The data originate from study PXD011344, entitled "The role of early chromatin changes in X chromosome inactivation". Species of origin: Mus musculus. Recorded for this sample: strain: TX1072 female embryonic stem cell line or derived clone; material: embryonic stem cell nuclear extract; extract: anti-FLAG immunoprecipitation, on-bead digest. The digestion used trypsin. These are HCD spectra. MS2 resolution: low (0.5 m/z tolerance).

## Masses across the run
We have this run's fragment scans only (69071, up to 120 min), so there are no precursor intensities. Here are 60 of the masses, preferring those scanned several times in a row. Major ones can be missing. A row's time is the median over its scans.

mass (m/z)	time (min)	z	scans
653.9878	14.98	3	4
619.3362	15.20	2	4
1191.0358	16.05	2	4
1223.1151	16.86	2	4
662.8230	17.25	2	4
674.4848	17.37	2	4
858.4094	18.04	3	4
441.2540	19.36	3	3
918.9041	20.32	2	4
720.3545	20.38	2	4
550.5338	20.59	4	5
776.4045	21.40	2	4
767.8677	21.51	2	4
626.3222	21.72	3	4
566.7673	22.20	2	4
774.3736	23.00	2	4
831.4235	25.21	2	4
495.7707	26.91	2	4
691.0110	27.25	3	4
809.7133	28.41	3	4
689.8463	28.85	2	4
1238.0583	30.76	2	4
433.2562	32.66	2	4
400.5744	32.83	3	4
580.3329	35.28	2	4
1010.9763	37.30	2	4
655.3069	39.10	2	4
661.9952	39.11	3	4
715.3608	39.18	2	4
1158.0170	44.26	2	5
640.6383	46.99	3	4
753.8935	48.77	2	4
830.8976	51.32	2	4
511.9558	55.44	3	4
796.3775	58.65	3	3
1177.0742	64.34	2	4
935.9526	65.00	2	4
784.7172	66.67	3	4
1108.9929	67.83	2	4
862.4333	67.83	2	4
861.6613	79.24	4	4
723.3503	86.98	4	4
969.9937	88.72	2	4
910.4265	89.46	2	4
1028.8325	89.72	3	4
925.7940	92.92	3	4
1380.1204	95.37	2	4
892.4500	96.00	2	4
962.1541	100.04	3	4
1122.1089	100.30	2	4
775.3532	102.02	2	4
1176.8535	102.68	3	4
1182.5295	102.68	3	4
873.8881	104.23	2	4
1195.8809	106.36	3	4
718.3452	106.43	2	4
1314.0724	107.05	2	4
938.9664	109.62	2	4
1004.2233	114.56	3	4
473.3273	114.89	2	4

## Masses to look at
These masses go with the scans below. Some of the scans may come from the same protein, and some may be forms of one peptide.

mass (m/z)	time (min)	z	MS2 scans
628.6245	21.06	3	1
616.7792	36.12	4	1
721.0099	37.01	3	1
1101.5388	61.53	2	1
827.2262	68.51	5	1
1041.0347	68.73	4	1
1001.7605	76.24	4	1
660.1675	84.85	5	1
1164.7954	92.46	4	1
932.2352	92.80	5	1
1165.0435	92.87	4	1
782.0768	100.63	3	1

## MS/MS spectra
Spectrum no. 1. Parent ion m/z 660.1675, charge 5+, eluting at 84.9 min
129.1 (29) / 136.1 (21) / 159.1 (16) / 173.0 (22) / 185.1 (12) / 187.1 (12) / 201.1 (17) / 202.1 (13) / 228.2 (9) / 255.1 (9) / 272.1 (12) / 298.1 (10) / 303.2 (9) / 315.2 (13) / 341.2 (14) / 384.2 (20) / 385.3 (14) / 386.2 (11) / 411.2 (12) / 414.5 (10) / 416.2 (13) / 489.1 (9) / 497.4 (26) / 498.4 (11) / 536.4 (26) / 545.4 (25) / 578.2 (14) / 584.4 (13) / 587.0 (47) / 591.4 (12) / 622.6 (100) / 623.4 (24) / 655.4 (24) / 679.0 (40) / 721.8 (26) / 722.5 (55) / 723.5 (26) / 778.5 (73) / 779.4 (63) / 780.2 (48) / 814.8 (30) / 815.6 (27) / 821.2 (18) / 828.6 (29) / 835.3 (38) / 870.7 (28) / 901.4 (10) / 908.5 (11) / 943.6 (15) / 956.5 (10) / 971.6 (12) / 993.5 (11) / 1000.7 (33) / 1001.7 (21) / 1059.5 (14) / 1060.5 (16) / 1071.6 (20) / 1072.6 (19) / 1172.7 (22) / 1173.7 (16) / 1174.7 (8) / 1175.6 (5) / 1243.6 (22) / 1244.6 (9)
Proposed sequence: KAAIISAEGDSKAAELIANSLATAGDGLIELRK
Chance of being right: 99%
From: Prohibitin 1 (Phb1, P67778)
What each peak is:
129.1 (29) "y1-H2O" / 136.1 (21) "b3++" / 159.1 (16) "?" / 173.0 (22) "?" / 185.1 (12) "?" / 187.1 (12) "?" / 201.1 (17) "?" / 202.1 (13) "?" / 228.2 (9) "?" / 255.1 (9) "?" / 272.1 (12) "?" / 298.1 (10) "?" / 303.2 (9) "y2" / 315.2 (13) "?" / 341.2 (14) "?" / 384.2 (20) "b4" / 385.3 (14) "?" / 386.2 (11) "?" / 411.2 (12) "?" / 414.5 (10) "?" / 416.2 (13) "y3" / 489.1 (9) "?" / 497.4 (26) "b5" / 498.4 (11) "b5 isotope" / 536.4 (26) "y10++" / 545.4 (25) "y4" / 578.2 (14) "?" / 584.4 (13) "b6" / 587.0 (47) "?" / 591.4 (12) "?" / 622.6 (100) "y12++" / 623.4 (24) "?" / 655.4 (24) "b7" / 679.0 (40) "y13++" / 721.8 (26) "?" / 722.5 (55) "?" / 723.5 (26) "?" / 778.5 (73) "b16++" / 779.4 (63) "?" / 780.2 (48) "?" / 814.8 (30) "?" / 815.6 (27) "?" / 821.2 (18) "?" / 828.6 (29) "y7" / 835.3 (38) "b17++" / 870.7 (28) "b18++" / 901.4 (10) "?" / 908.5 (11) "?" / 943.6 (15) "y8" / 956.5 (10) "b10" / 971.6 (12) "?" / 993.5 (11) "?" / 1000.7 (33) "y9" / 1001.7 (21) "y9 isotope" / 1059.5 (14) "?" / 1060.5 (16) "?" / 1071.6 (20) "y10" / 1072.6 (19) "?" / 1172.7 (22) "y11" / 1173.7 (16) "y11 isotope" / 1174.7 (8) "?" / 1175.6 (5) "?" / 1243.6 (22) "y12" / 1244.6 (9) "y12 isotope"

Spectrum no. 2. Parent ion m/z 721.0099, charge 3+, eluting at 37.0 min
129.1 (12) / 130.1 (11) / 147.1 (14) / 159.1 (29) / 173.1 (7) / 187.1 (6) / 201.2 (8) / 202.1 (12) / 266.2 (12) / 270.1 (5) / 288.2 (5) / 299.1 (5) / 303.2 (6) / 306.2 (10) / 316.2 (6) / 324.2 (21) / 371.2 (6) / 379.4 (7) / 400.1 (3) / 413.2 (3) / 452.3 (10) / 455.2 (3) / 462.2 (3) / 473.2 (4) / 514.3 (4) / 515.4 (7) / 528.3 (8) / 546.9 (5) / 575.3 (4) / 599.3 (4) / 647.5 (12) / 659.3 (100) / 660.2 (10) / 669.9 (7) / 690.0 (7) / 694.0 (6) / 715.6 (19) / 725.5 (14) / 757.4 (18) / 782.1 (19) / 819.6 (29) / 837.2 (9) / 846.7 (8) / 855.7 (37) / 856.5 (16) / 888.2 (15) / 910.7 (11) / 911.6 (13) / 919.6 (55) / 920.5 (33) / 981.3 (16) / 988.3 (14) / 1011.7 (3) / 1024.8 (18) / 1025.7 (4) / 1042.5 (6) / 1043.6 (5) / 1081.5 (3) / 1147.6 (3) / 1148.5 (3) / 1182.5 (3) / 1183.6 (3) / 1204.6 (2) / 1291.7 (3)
Proposed sequence: SVHQFLAMCDRDETPQGVK
Chance of being right: 99%
From: Ubiquitin carboxyl-terminal hydrolase 54 (Usp54, Q8BL06)
What each peak is:
129.1 (12) "y1-H2O" / 130.1 (11) "?" / 147.1 (14) "y1" / 159.1 (29) "a2" / 173.1 (7) "?" / 187.1 (6) "b2" / 201.2 (8) "?" / 202.1 (12) "?" / 266.2 (12) "?" / 270.1 (5) "?" / 288.2 (5) "?" / 299.1 (5) "?" / 303.2 (6) "y3" / 306.2 (10) "b3-H2O" / 316.2 (6) "?" / 324.2 (21) "b3" / 371.2 (6) "?" / 379.4 (7) "?" / 400.1 (3) "?" / 413.2 (3) "y4-H2O" / 452.3 (10) "b4" / 455.2 (3) "?" / 462.2 (3) "?" / 473.2 (4) "?" / 514.3 (4) "?" / 515.4 (7) "y9++" / 528.3 (8) "y5" / 546.9 (5) "?" / 575.3 (4) "?" / 599.3 (4) "b5" / 647.5 (12) "?" / 659.3 (100) "y17+++" / 660.2 (10) "?" / 669.9 (7) "?" / 690.0 (7) "y12++" / 694.0 (6) "?" / 715.6 (19) "?" / 725.5 (14) "y13++" / 757.4 (18) "?" / 782.1 (19) "y14++" / 819.6 (29) "?" / 837.2 (9) "?" / 846.7 (8) "?" / 855.7 (37) "y15++" / 856.5 (16) "?" / 888.2 (15) "?" / 910.7 (11) "y16-H2O++" / 911.6 (13) "?" / 919.6 (55) "y16++" / 920.5 (33) "?" / 981.3 (16) "?" / 988.3 (14) "y17++" / 1011.7 (3) "?" / 1024.8 (18) "?" / 1025.7 (4) "?" / 1042.5 (6) "?" / 1043.6 (5) "?" / 1081.5 (3) "?" / 1147.6 (3) "?" / 1148.5 (3) "?" / 1182.5 (3) "?" / 1183.6 (3) "?" / 1204.6 (2) "?" / 1291.7 (3) "?"

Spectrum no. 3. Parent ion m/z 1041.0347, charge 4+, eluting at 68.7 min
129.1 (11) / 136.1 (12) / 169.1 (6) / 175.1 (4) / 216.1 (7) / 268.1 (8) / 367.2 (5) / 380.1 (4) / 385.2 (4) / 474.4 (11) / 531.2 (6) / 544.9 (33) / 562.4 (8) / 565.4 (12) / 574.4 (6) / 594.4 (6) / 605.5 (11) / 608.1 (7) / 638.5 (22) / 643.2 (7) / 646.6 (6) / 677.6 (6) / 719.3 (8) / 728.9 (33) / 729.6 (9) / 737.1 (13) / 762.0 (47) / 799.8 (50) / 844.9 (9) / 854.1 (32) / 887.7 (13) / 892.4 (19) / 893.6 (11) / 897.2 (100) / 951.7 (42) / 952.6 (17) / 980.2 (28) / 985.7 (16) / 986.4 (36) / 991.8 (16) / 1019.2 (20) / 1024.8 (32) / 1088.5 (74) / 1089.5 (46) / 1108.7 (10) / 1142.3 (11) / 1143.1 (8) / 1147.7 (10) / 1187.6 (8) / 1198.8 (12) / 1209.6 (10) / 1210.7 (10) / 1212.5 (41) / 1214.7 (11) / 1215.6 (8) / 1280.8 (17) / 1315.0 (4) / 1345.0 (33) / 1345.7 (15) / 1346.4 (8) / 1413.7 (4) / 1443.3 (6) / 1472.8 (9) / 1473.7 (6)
Proposed sequence: RLHSAPGLDLSKPLTAEMEHVLYEPSTVPVSQDSSNVR as its M+1 isotope
Chance of being right: 99%
From: Ubiquitin carboxyl-terminal hydrolase 54 (Usp54, Q8BL06)
What each peak is:
129.1 (11) "a1" / 136.1 (12) "immonium Y" / 169.1 (6) "?" / 175.1 (4) "y1" / 216.1 (7) "?" / 268.1 (8) "?" / 367.2 (5) "?" / 380.1 (4) "?" / 385.2 (4) "?" / 474.4 (11) "b9++" / 531.2 (6) "b10++" / 544.9 (33) "y10++" / 562.4 (8) "y5" / 565.4 (12) "b5" / 574.4 (6) "b11++" / 594.4 (6) "y11++" / 605.5 (11) "?" / 608.1 (7) "?" / 638.5 (22) "b12++" / 643.2 (7) "?" / 646.6 (6) "?" / 677.6 (6) "?" / 719.3 (8) "b7" / 728.9 (33) "b20+++" / 729.6 (9) "?" / 737.1 (13) "y14++" / 762.0 (47) "b21+++" / 799.8 (50) "b22+++" / 844.9 (9) "?" / 854.1 (32) "b23+++" / 887.7 (13) "?" / 892.4 (19) "y8" / 893.6 (11) "y8 isotope" / 897.2 (100) "b24+++" / 951.7 (42) "?" / 952.6 (17) "?" / 980.2 (28) "?" / 985.7 (16) "?" / 986.4 (36) "?" / 991.8 (16) "?" / 1019.2 (20) "?" / 1024.8 (32) "?" / 1088.5 (74) "y10" / 1089.5 (46) "y10 isotope" / 1108.7 (10) "?" / 1142.3 (11) "b21++" / 1143.1 (8) "?" / 1147.7 (10) "b11" / 1187.6 (8) "?" / 1198.8 (12) "b22++" / 1209.6 (10) "?" / 1210.7 (10) "?" / 1212.5 (41) "?" / 1214.7 (11) "?" / 1215.6 (8) "?" / 1280.8 (17) "?" / 1315.0 (4) "?" / 1345.0 (33) "b24++" / 1345.7 (15) "?" / 1346.4 (8) "?" / 1413.7 (4) "?" / 1443.3 (6) "y26++" / 1472.8 (9) "y14" / 1473.7 (6) "y14 isotope"

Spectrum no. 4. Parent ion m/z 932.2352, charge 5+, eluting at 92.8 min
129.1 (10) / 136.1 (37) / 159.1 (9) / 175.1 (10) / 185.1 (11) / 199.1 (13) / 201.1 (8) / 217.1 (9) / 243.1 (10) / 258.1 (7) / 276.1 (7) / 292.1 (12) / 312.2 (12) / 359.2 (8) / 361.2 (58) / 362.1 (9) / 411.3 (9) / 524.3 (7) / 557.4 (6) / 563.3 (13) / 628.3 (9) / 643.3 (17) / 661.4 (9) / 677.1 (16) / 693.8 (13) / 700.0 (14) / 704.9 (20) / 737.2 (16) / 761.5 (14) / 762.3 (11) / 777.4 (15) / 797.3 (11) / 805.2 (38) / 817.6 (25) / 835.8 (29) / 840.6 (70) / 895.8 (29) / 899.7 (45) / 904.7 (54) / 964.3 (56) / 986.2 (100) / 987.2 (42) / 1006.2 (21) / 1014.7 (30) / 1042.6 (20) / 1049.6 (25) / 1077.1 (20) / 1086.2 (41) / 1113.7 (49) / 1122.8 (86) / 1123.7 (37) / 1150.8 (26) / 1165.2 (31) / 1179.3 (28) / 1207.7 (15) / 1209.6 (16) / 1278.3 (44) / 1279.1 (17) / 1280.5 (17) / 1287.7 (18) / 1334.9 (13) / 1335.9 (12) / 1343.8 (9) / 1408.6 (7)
Proposed sequence: SPILLHPHWDQ[Deamidated]DTEQETSELESLYQASLQASSHTAYSDWR
Chance of being right: 45%
Runners-up: SPILLHPHWDQDTEQ[Deamidated]ETSELESLYQASLQASSHTAYSDWR, probability 15%; SPILLHPHWDQDTEQETSELESLYQASLQASSHTAYSDWR as its M+1 isotope, probability 15%; SPILLHPHWDQDTEQETSELESLYQ[Deamidated]ASLQASSHTAYSDWR, probability 5%
From: Ubiquitin carboxyl-terminal hydrolase 54 (Usp54, Q8BL06)
What each peak is (top candidate):
129.1 (10) "?" / 136.1 (37) "immonium Y" / 159.1 (9) "immonium W" / 175.1 (10) "y1" / 185.1 (11) "?" / 199.1 (13) "?" / 201.1 (8) "?" / 217.1 (9) "?" / 243.1 (10) "?" / 258.1 (7) "?" / 276.1 (7) "?" / 292.1 (12) "?" / 312.2 (12) "?" / 359.2 (8) "?" / 361.2 (58) "y2" / 362.1 (9) "y2 isotope" / 411.3 (9) "b4" / 524.3 (7) "b5" / 557.4 (6) "?" / 563.3 (13) "y4" / 628.3 (9) "?" / 643.3 (17) "?" / 661.4 (9) "b6" / 677.1 (16) "?" / 693.8 (13) "?" / 700.0 (14) "?" / 704.9 (20) "?" / 737.2 (16) "?" / 761.5 (14) "?" / 762.3 (11) "?" / 777.4 (15) "?" / 797.3 (11) "?" / 805.2 (38) "y14++ or y21+++" / 817.6 (25) "?" / 835.8 (29) "?" / 840.6 (70) "y15++" / 895.8 (29) "b8" / 899.7 (45) "?" / 904.7 (54) "y16++" / 964.3 (56) "?" / 986.2 (100) "y17++" / 987.2 (42) "?" / 1006.2 (21) "?" / 1014.7 (30) "?" / 1042.6 (20) "y18++" / 1049.6 (25) "?" / 1077.1 (20) "?" / 1086.2 (41) "y19++" / 1113.7 (49) "?" / 1122.8 (86) "y9" / 1123.7 (37) "y9 isotope" / 1150.8 (26) "?" / 1165.2 (31) "?" / 1179.3 (28) "?" / 1207.7 (15) "?" / 1209.6 (16) "y10" / 1278.3 (44) "?" / 1279.1 (17) "?" / 1280.5 (17) "y11" / 1287.7 (18) "b22++" / 1334.9 (13) "?" / 1335.9 (12) "?" / 1343.8 (9) "?" / 1408.6 (7) "y12"

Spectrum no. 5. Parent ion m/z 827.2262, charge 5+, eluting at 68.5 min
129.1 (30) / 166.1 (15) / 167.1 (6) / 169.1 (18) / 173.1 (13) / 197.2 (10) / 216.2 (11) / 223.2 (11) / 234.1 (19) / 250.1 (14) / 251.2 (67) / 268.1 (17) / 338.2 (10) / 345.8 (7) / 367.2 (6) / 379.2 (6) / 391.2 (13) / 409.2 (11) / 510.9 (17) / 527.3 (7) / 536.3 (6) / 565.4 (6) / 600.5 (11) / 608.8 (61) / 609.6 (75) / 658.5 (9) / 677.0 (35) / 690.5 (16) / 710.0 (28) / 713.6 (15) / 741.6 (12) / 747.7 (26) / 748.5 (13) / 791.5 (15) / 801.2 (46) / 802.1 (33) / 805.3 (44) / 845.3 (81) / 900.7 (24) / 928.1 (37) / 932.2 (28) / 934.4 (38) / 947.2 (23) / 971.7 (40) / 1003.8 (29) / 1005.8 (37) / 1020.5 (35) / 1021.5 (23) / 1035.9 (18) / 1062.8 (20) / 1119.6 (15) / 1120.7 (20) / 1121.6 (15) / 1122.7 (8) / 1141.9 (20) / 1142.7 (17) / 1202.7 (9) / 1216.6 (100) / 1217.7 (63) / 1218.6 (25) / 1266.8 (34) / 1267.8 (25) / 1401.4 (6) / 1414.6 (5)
Proposed sequence: LHSAPGLDLSKPLTAEMEHVLYEPSTVPVSQDSSNVRK
Chance of being right: 90%
From: Ubiquitin carboxyl-terminal hydrolase 54 (Usp54, Q8BL06)
What each peak is:
129.1 (30) "y1-H2O" / 166.1 (15) "?" / 167.1 (6) "?" / 169.1 (18) "?" / 173.1 (13) "?" / 197.2 (10) "?" / 216.2 (11) "?" / 223.2 (11) "a2" / 234.1 (19) "?" / 250.1 (14) "?" / 251.2 (67) "b2" / 268.1 (17) "?" / 338.2 (10) "b3" / 345.8 (7) "y6++" / 367.2 (6) "?" / 379.2 (6) "?" / 391.2 (13) "b4-H2O" / 409.2 (11) "b4" / 510.9 (17) "y9++" / 527.3 (7) "?" / 536.3 (6) "?" / 565.4 (6) "?" / 600.5 (11) "?" / 608.8 (61) "b12++ or y11++" / 609.6 (75) "?" / 658.5 (9) "y12++" / 677.0 (35) "b19+++" / 690.5 (16) "y6" / 710.0 (28) "b20+++" / 713.6 (15) "?" / 741.6 (12) "?" / 747.7 (26) "b21+++" / 748.5 (13) "?" / 791.5 (15) "b8 or y21+++" / 801.2 (46) "y15++" / 802.1 (33) "?" / 805.3 (44) "y7" / 845.3 (81) "?" / 900.7 (24) "?" / 928.1 (37) "?" / 932.2 (28) "?" / 934.4 (38) "?" / 947.2 (23) "y17++" / 971.7 (40) "?" / 1003.8 (29) "y18++" / 1005.8 (37) "?" / 1020.5 (35) "y9" / 1021.5 (23) "y9 isotope" / 1035.9 (18) "?" / 1062.8 (20) "?" / 1119.6 (15) "y10" / 1120.7 (20) "b21++" / 1121.6 (15) "?" / 1122.7 (8) "?" / 1141.9 (20) "?" / 1142.7 (17) "?" / 1202.7 (9) "?" / 1216.6 (100) "y11 or b12" / 1217.7 (63) "?" / 1218.6 (25) "?" / 1266.8 (34) "b23++" / 1267.8 (25) "?" / 1401.4 (6) "?" / 1414.6 (5) "?"

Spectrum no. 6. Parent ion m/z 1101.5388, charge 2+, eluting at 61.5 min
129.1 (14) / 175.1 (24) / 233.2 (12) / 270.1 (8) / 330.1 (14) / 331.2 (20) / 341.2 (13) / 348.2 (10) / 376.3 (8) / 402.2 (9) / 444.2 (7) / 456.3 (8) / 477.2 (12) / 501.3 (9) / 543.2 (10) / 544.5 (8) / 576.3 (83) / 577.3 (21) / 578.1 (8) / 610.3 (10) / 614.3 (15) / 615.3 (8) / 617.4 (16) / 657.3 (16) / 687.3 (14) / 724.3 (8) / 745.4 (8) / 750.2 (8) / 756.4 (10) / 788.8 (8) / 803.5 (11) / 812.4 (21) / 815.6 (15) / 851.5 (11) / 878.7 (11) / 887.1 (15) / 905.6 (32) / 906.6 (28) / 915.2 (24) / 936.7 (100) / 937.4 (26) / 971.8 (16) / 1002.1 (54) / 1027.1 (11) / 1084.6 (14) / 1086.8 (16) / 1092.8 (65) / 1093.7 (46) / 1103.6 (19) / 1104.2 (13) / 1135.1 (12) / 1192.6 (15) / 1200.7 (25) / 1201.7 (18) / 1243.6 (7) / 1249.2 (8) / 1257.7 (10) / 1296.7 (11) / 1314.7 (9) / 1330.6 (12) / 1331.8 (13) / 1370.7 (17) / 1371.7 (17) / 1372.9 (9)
Proposed sequence: SQDVAWQPLSLAGSADGMGRR
Chance of being right: 90%
From: Ubiquitin carboxyl-terminal hydrolase 54 (Usp54, Q8BL06)
What each peak is:
129.1 (14) "?" / 175.1 (24) "y1" / 233.2 (12) "?" / 270.1 (8) "?" / 330.1 (14) "?" / 331.2 (20) "b3 or y2" / 341.2 (13) "?" / 348.2 (10) "?" / 376.3 (8) "?" / 402.2 (9) "a4" / 444.2 (7) "?" / 456.3 (8) "?" / 477.2 (12) "?" / 501.3 (9) "b5" / 543.2 (10) "?" / 544.5 (8) "?" / 576.3 (83) "y5" / 577.3 (21) "y5 isotope" / 578.1 (8) "?" / 610.3 (10) "?" / 614.3 (15) "?" / 615.3 (8) "?" / 617.4 (16) "?" / 657.3 (16) "?" / 687.3 (14) "b6" / 724.3 (8) "?" / 745.4 (8) "y7-NH3" / 750.2 (8) "?" / 756.4 (10) "?" / 788.8 (8) "?" / 803.5 (11) "?" / 812.4 (21) "?" / 815.6 (15) "b7" / 851.5 (11) "y16++" / 878.7 (11) "?" / 887.1 (15) "y17++" / 905.6 (32) "?" / 906.6 (28) "?" / 915.2 (24) "?" / 936.7 (100) "y18++" / 937.4 (26) "?" / 971.8 (16) "?" / 1002.1 (54) "?" / 1027.1 (11) "?" / 1084.6 (14) "?" / 1086.8 (16) "?" / 1092.8 (65) "precursor-H2O++" / 1093.7 (46) "?" / 1103.6 (19) "?" / 1104.2 (13) "?" / 1135.1 (12) "?" / 1192.6 (15) "?" / 1200.7 (25) "?" / 1201.7 (18) "?" / 1243.6 (7) "?" / 1249.2 (8) "?" / 1257.7 (10) "?" / 1296.7 (11) "b12" / 1314.7 (9) "?" / 1330.6 (12) "?" / 1331.8 (13) "?" / 1370.7 (17) "y14-NH3" / 1371.7 (17) "y14-NH3 isotope" / 1372.9 (9) "?"

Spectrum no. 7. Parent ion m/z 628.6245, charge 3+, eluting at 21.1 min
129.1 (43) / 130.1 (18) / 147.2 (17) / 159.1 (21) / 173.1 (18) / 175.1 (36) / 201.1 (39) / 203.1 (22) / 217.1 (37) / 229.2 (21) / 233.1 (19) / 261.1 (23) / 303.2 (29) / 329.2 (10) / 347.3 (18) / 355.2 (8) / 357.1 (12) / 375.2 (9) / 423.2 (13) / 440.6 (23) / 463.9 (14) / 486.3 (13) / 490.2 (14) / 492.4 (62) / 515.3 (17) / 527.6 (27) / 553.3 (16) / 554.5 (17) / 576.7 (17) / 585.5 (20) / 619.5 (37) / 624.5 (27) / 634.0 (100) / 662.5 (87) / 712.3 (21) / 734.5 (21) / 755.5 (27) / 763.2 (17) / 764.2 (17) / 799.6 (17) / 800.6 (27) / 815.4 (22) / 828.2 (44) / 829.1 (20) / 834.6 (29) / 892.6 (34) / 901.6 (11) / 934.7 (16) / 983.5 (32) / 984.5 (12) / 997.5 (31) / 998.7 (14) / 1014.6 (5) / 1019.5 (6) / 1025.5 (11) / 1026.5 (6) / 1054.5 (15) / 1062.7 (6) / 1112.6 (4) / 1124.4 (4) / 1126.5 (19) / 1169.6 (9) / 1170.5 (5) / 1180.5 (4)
Proposed sequence: TDASWGPGSETNQHIGAR
Chance of being right: 99%
From: Ubiquitin carboxyl-terminal hydrolase 54 (Usp54, Q8BL06)
What each peak is:
129.1 (43) "?" / 130.1 (18) "?" / 147.2 (17) "?" / 159.1 (21) "immonium W" / 173.1 (18) "?" / 175.1 (36) "y1" / 201.1 (39) "?" / 203.1 (22) "?" / 217.1 (37) "b2" / 229.2 (21) "y2-NH3" / 233.1 (19) "?" / 261.1 (23) "?" / 303.2 (29) "y3" / 329.2 (10) "?" / 347.3 (18) "?" / 355.2 (8) "?" / 357.1 (12) "b4-H2O" / 375.2 (9) "b4" / 423.2 (13) "y12+++" / 440.6 (23) "?" / 463.9 (14) "?" / 486.3 (13) "?" / 490.2 (14) "?" / 492.4 (62) "?" / 515.3 (17) "?" / 527.6 (27) "?" / 553.3 (16) "y5" / 554.5 (17) "?" / 576.7 (17) "?" / 585.5 (20) "y11++" / 619.5 (37) "?" / 624.5 (27) "?" / 634.0 (100) "y12++" / 662.5 (87) "y13++" / 712.3 (21) "?" / 734.5 (21) "?" / 755.5 (27) "y14++" / 763.2 (17) "?" / 764.2 (17) "?" / 799.6 (17) "?" / 800.6 (27) "?" / 815.4 (22) "?" / 828.2 (44) "?" / 829.1 (20) "?" / 834.6 (29) "y16++" / 892.6 (34) "?" / 901.6 (11) "?" / 934.7 (16) "?" / 983.5 (32) "?" / 984.5 (12) "?" / 997.5 (31) "?" / 998.7 (14) "?" / 1014.6 (5) "?" / 1019.5 (6) "?" / 1025.5 (11) "y9" / 1026.5 (6) "y9 isotope" / 1054.5 (15) "?" / 1062.7 (6) "?" / 1112.6 (4) "y10" / 1124.4 (4) "?" / 1126.5 (19) "?" / 1169.6 (9) "y11" / 1170.5 (5) "y11 isotope" / 1180.5 (4) "?"

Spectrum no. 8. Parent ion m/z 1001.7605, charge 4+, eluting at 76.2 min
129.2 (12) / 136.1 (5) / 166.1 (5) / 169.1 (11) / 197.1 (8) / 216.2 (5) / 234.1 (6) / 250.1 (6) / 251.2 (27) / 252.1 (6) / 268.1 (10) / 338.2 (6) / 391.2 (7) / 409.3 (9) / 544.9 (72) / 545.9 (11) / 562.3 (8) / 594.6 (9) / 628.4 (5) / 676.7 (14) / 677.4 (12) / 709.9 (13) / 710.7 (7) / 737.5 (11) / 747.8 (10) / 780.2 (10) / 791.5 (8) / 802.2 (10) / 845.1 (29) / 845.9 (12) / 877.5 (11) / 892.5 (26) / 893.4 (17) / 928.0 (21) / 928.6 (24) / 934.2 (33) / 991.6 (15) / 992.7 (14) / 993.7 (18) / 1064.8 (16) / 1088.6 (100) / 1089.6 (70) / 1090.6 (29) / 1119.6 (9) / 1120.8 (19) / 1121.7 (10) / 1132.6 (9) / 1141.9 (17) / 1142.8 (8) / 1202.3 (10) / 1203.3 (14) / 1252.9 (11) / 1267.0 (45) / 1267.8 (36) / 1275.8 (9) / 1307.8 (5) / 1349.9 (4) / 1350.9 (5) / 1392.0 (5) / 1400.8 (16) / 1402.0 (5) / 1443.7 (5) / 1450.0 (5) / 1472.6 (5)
Against scan 5, this peptide measures about 128.08 Da lighter. Recurring here: scan 5's b2, b3, b4, b20+++, b21++ and b23++. Moved by the same mass, divided by the ion's charge: that scan's y6 to 562.3 (y5 here), y9 to 892.5 (y8 here), y12++ to 594.6 (y11++ here).
Proposed sequence: LHSAPGLDLSKPLTAEMEHVLYEPSTVPVSQDSSNVR
Chance of being right: 99%
From: Ubiquitin carboxyl-terminal hydrolase 54 (Usp54, Q8BL06)
What each peak is:
129.2 (12) "?" / 136.1 (5) "immonium Y" / 166.1 (5) "?" / 169.1 (11) "?" / 197.1 (8) "?" / 216.2 (5) "?" / 234.1 (6) "?" / 250.1 (6) "?" / 251.2 (27) "b2" / 252.1 (6) "?" / 268.1 (10) "?" / 338.2 (6) "b3" / 391.2 (7) "b4-H2O" / 409.3 (9) "b4" / 544.9 (72) "y10++" / 545.9 (11) "?" / 562.3 (8) "y5" / 594.6 (9) "y11++" / 628.4 (5) "?" / 676.7 (14) "?" / 677.4 (12) "?" / 709.9 (13) "b20+++" / 710.7 (7) "?" / 737.5 (11) "?" / 747.8 (10) "?" / 780.2 (10) "?" / 791.5 (8) "b8" / 802.2 (10) "?" / 845.1 (29) "b23+++" / 845.9 (12) "?" / 877.5 (11) "b24+++" / 892.5 (26) "y8" / 893.4 (17) "y8 isotope" / 928.0 (21) "?" / 928.6 (24) "?" / 934.2 (33) "?" / 991.6 (15) "y9 or b10" / 992.7 (14) "?" / 993.7 (18) "?" / 1064.8 (16) "?" / 1088.6 (100) "y10" / 1089.6 (70) "y10 isotope" / 1090.6 (29) "?" / 1119.6 (9) "b11" / 1120.8 (19) "b21++" / 1121.7 (10) "?" / 1132.6 (9) "?" / 1141.9 (17) "?" / 1142.8 (8) "?" / 1202.3 (10) "b22++" / 1203.3 (14) "?" / 1252.9 (11) "?" / 1267.0 (45) "b23++" / 1267.8 (36) "?" / 1275.8 (9) "?" / 1307.8 (5) "?" / 1349.9 (4) "b25-H2O++" / 1350.9 (5) "?" / 1392.0 (5) "?" / 1400.8 (16) "?" / 1402.0 (5) "?" / 1443.7 (5) "y26++" / 1450.0 (5) "b27-H2O++" / 1472.6 (5) "y14"

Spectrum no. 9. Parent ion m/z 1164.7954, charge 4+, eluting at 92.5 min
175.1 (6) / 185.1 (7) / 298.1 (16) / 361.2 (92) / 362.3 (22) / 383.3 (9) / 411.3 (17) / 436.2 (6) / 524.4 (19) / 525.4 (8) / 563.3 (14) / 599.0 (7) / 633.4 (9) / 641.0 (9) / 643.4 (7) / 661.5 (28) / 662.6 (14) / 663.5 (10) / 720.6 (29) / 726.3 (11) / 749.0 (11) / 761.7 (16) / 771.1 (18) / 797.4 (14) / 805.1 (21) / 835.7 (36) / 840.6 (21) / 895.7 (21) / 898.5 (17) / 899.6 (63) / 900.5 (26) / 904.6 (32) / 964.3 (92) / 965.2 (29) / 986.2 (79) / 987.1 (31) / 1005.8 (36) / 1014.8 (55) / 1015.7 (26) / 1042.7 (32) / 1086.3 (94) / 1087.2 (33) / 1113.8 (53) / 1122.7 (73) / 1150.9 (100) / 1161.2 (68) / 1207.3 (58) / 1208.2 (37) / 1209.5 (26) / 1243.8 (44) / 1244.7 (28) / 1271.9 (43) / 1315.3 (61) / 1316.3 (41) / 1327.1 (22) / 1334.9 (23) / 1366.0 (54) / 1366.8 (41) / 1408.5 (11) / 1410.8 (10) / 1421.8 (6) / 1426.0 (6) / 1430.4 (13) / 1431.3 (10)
Proposed sequence: SPILLHPHWDQDTEQETSELESLYQASLQASSHTAYSDWR
Chance of being right: 99%
From: Ubiquitin carboxyl-terminal hydrolase 54 (Usp54, Q8BL06)
What each peak is:
175.1 (6) "y1" / 185.1 (7) "b2" / 298.1 (16) "b3" / 361.2 (92) "y2" / 362.3 (22) "y2 isotope" / 383.3 (9) "a4" / 411.3 (17) "b4" / 436.2 (6) "?" / 524.4 (19) "b5" / 525.4 (8) "b5 isotope" / 563.3 (14) "y4" / 599.0 (7) "b10++" / 633.4 (9) "a6" / 641.0 (9) "y11++" / 643.4 (7) "b6-H2O" / 661.5 (28) "b6" / 662.6 (14) "b6 isotope" / 663.5 (10) "?" / 720.6 (29) "b12++" / 726.3 (11) "y5" / 749.0 (11) "?" / 761.7 (16) "?" / 771.1 (18) "b13++" / 797.4 (14) "y6" / 805.1 (21) "y14++ or y21+++" / 835.7 (36) "b14++" / 840.6 (21) "y15++" / 895.7 (21) "b8" / 898.5 (17) "y7" / 899.6 (63) "b15++" / 900.5 (26) "?" / 904.6 (32) "y16++" / 964.3 (92) "b16++" / 965.2 (29) "?" / 986.2 (79) "y17++" / 987.1 (31) "?" / 1005.8 (36) "?" / 1014.8 (55) "b17++" / 1015.7 (26) "?" / 1042.7 (32) "y18++" / 1086.3 (94) "y19++" / 1087.2 (33) "?" / 1113.8 (53) "?" / 1122.7 (73) "b19++ or y9" / 1150.9 (100) "y20++" / 1161.2 (68) "?" / 1207.3 (58) "y21++" / 1208.2 (37) "?" / 1209.5 (26) "y10" / 1243.8 (44) "b21++" / 1244.7 (28) "?" / 1271.9 (43) "y22++" / 1315.3 (61) "y23++" / 1316.3 (41) "?" / 1327.1 (22) "?" / 1334.9 (23) "b23-H2O++" / 1366.0 (54) "y24++" / 1366.8 (41) "?" / 1408.5 (11) "y12" / 1410.8 (10) "?" / 1421.8 (6) "?" / 1426.0 (6) "?" / 1430.4 (13) "y25++" / 1431.3 (10) "?"

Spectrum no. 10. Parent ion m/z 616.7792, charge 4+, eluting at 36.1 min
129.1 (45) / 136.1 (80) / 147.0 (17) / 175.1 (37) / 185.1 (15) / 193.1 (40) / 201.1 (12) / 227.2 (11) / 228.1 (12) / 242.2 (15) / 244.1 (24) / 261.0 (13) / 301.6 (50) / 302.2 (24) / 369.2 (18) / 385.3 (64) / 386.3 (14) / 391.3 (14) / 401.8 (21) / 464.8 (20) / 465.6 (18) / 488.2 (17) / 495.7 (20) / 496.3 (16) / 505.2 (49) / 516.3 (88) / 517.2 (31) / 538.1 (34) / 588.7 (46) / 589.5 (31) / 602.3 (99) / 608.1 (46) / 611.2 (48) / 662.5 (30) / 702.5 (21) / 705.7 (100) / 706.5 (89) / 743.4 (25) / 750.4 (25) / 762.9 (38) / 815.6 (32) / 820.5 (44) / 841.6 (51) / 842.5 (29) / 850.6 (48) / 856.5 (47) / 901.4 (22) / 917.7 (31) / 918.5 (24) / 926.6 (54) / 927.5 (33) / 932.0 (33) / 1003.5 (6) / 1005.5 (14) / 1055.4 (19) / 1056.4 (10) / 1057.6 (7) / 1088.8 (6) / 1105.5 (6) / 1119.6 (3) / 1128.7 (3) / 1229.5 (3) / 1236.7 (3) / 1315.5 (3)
Proposed sequence: RIDMPPDDDWRQSSYPSQDR
Chance of being right: 99%
From: Ubiquitin carboxyl-terminal hydrolase 54 (Usp54, Q8BL06)
What each peak is:
129.1 (45) "a1" / 136.1 (80) "immonium Y" / 147.0 (17) "?" / 175.1 (37) "y1" / 185.1 (15) "?" / 193.1 (40) "b3++" / 201.1 (12) "?" / 227.2 (11) "?" / 228.1 (12) "?" / 242.2 (15) "a2" / 244.1 (24) "?" / 261.0 (13) "?" / 301.6 (50) "?" / 302.2 (24) "?" / 369.2 (18) "?" / 385.3 (64) "b3" / 386.3 (14) "b3 isotope" / 391.3 (14) "?" / 401.8 (21) "?" / 464.8 (20) "?" / 465.6 (18) "?" / 488.2 (17) "y4-NH3 or a4" / 495.7 (20) "?" / 496.3 (16) "?" / 505.2 (49) "y4" / 516.3 (88) "b4" / 517.2 (31) "b4 isotope" / 538.1 (34) "?" / 588.7 (46) "?" / 589.5 (31) "?" / 602.3 (99) "y5" / 608.1 (46) "?" / 611.2 (48) "?" / 662.5 (30) "?" / 702.5 (21) "?" / 705.7 (100) "y11++" / 706.5 (89) "?" / 743.4 (25) "?" / 750.4 (25) "?" / 762.9 (38) "y12++" / 815.6 (32) "?" / 820.5 (44) "y13++" / 841.6 (51) "b14-H2O++" / 842.5 (29) "?" / 850.6 (48) "b14++" / 856.5 (47) "?" / 901.4 (22) "?" / 917.7 (31) "?" / 918.5 (24) "?" / 926.6 (54) "y15++" / 927.5 (33) "?" / 932.0 (33) "b15++" / 1003.5 (6) "?" / 1005.5 (14) "?" / 1055.4 (19) "b9" / 1056.4 (10) "b9 isotope" / 1057.6 (7) "?" / 1088.8 (6) "?" / 1105.5 (6) "?" / 1119.6 (3) "?" / 1128.7 (3) "?" / 1229.5 (3) "?" / 1236.7 (3) "?" / 1315.5 (3) "?"

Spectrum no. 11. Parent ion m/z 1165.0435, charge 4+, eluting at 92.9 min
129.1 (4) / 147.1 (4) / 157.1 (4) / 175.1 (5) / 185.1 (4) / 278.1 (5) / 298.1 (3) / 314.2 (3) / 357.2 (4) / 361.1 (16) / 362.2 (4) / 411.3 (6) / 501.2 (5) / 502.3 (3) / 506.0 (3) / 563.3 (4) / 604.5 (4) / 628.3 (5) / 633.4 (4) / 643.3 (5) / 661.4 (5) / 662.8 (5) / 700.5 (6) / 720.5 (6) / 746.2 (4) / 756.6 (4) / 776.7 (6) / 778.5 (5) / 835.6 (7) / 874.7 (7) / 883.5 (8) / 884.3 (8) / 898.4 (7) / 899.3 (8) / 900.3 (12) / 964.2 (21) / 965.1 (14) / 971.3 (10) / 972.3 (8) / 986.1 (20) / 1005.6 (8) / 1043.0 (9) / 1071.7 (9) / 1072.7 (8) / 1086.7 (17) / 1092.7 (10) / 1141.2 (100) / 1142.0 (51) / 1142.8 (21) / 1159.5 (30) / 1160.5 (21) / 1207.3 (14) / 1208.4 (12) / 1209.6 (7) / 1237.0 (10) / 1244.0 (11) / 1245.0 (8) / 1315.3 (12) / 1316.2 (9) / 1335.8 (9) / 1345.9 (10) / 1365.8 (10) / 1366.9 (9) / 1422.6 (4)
Proposed sequence: SPILLHPHWDQDTEQETSELESLYQASLQASSHTAYSDWR as its M+1 isotope
Chance of being right: 60%
Runners-up: SPILLHPHWDQDTEQETSELESLYQ[Deamidated]ASLQASSHTAYSDWR, probability 10%; SPILLHPHWDQDTEQETSELESLYQASLQ[Deamidated]ASSHTAYSDWR, probability 10%; SPILLHPHWDQDTEQ[Deamidated]ETSELESLYQASLQASSHTAYSDWR, probability 5%
From: Ubiquitin carboxyl-terminal hydrolase 54 (Usp54, Q8BL06)
What each peak is (top candidate):
129.1 (4) "?" / 147.1 (4) "?" / 157.1 (4) "?" / 175.1 (5) "y1" / 185.1 (4) "b2" / 278.1 (5) "?" / 298.1 (3) "b3" / 314.2 (3) "?" / 357.2 (4) "?" / 361.1 (16) "y2" / 362.2 (4) "y2 isotope" / 411.3 (6) "b4" / 501.2 (5) "?" / 502.3 (3) "?" / 506.0 (3) "?" / 563.3 (4) "y4" / 604.5 (4) "?" / 628.3 (5) "?" / 633.4 (4) "a6" / 643.3 (5) "b6-H2O" / 661.4 (5) "b6" / 662.8 (5) "b11++" / 700.5 (6) "?" / 720.5 (6) "b12++" / 746.2 (4) "?" / 756.6 (4) "?" / 776.7 (6) "?" / 778.5 (5) "?" / 835.6 (7) "b14++" / 874.7 (7) "?" / 883.5 (8) "?" / 884.3 (8) "?" / 898.4 (7) "y7" / 899.3 (8) "b15++" / 900.3 (12) "?" / 964.2 (21) "b16++" / 965.1 (14) "?" / 971.3 (10) "?" / 972.3 (8) "?" / 986.1 (20) "y17++" / 1005.6 (8) "?" / 1043.0 (9) "y18++" / 1071.7 (9) "?" / 1072.7 (8) "?" / 1086.7 (17) "?" / 1092.7 (10) "?" / 1141.2 (100) "?" / 1142.0 (51) "?" / 1142.8 (21) "?" / 1159.5 (30) "?" / 1160.5 (21) "?" / 1207.3 (14) "y21++" / 1208.4 (12) "?" / 1209.6 (7) "?" / 1237.0 (10) "?" / 1244.0 (11) "b21++" / 1245.0 (8) "?" / 1315.3 (12) "y23++" / 1316.2 (9) "?" / 1335.8 (9) "?" / 1345.9 (10) "?" / 1365.8 (10) "y24++" / 1366.9 (9) "?" / 1422.6 (4) "b12-NH3"

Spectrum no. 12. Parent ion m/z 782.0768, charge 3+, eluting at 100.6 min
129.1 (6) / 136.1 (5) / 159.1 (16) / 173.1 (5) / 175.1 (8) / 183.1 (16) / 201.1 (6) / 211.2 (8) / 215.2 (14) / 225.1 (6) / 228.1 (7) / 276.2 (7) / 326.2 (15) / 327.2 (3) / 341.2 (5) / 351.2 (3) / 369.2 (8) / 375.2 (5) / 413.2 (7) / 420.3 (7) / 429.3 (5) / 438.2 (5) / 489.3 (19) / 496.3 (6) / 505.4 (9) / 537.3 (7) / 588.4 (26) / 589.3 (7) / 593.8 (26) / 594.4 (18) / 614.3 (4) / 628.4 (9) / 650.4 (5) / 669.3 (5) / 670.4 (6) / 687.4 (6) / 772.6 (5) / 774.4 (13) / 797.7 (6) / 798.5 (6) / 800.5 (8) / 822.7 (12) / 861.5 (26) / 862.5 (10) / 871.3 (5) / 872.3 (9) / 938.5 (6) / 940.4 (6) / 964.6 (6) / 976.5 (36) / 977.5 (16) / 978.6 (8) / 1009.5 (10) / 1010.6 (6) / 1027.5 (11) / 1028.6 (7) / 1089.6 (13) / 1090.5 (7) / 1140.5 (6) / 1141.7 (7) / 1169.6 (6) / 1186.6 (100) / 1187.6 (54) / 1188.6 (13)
Proposed sequence: ELGSSVNLGTSLPLDSWVNVTR
Chance of being right: 99%
From: Ubiquitin carboxyl-terminal hydrolase 54 (Usp54, Q8BL06)
What each peak is:
129.1 (6) "?" / 136.1 (5) "?" / 159.1 (16) "immonium W" / 173.1 (5) "?" / 175.1 (8) "y1" / 183.1 (16) "?" / 201.1 (6) "?" / 211.2 (8) "?" / 215.2 (14) "a2" / 225.1 (6) "b2-H2O" / 228.1 (7) "?" / 276.2 (7) "y2" / 326.2 (15) "?" / 327.2 (3) "?" / 341.2 (5) "?" / 351.2 (3) "?" / 369.2 (8) "b4-H2O" / 375.2 (5) "y3" / 413.2 (7) "?" / 420.3 (7) "?" / 429.3 (5) "?" / 438.2 (5) "?" / 489.3 (19) "y4" / 496.3 (6) "?" / 505.4 (9) "?" / 537.3 (7) "?" / 588.4 (26) "y5" / 589.3 (7) "y5 isotope" / 593.8 (26) "y10++" / 594.4 (18) "?" / 614.3 (4) "?" / 628.4 (9) "b13++" / 650.4 (5) "y11++" / 669.3 (5) "b7-H2O" / 670.4 (6) "b7-NH3" / 687.4 (6) "b7" / 772.6 (5) "?" / 774.4 (13) "y6" / 797.7 (6) "?" / 798.5 (6) "?" / 800.5 (8) "b8" / 822.7 (12) "?" / 861.5 (26) "y7" / 862.5 (10) "y7 isotope" / 871.3 (5) "?" / 872.3 (9) "?" / 938.5 (6) "?" / 940.4 (6) "b10-H2O" / 964.6 (6) "?" / 976.5 (36) "y8" / 977.5 (16) "y8 isotope" / 978.6 (8) "?" / 1009.5 (10) "?" / 1010.6 (6) "?" / 1027.5 (11) "b11-H2O" / 1028.6 (7) "?" / 1089.6 (13) "y9" / 1090.5 (7) "y9 isotope" / 1140.5 (6) "?" / 1141.7 (7) "b12-NH3" / 1169.6 (6) "y10-NH3" / 1186.6 (100) "y10" / 1187.6 (54) "y10 isotope" / 1188.6 (13) "?"

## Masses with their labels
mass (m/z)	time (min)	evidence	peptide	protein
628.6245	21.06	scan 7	TDASWGPGSETNQHIGAR	Usp54
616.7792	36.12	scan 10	RIDMPPDDDWRQSSYPSQDR	Usp54
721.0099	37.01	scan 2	SVHQFLAMCDRDETPQGVK	Usp54
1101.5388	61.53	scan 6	SQDVAWQPLSLAGSADGMGRR	Usp54
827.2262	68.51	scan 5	LHSAPGLDLSKPLTAEMEHVLYEPSTVPVSQDSSNVRK	Usp54
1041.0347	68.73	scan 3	RLHSAPGLDLSKPLTAEMEHVLYEPSTVPVSQDSSNVR as its M+1 isotope	Usp54
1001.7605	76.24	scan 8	LHSAPGLDLSKPLTAEMEHVLYEPSTVPVSQDSSNVR	Usp54
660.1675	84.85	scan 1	KAAIISAEGDSKAAELIANSLATAGDGLIELRK	Phb1
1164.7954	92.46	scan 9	SPILLHPHWDQDTEQETSELESLYQASLQASSHTAYSDWR	Usp54
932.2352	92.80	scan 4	SPILLHPHWDQ[Deamidated]DTEQETSELESLYQASLQASSHTAYSDWR (modification uncertain)	Usp54
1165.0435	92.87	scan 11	SPILLHPHWDQDTEQETSELESLYQASLQASSHTAYSDWR as its M+1 isotope (modification uncertain)	Usp54
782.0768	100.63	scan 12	ELGSSVNLGTSLPLDSWVNVTR	Usp54

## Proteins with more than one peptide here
- Scans 2, 3, 4, 5, 6, 7, 8, 9, 10, 11 and 12: 9 peptides of Ubiquitin carboxyl-terminal hydrolase 54 (Usp54, Q8BL06). These scans cover residues 1196-1217, 1249-1347, 1407-1425, 1442-1459 and 1537-1556 of its 1588 residues.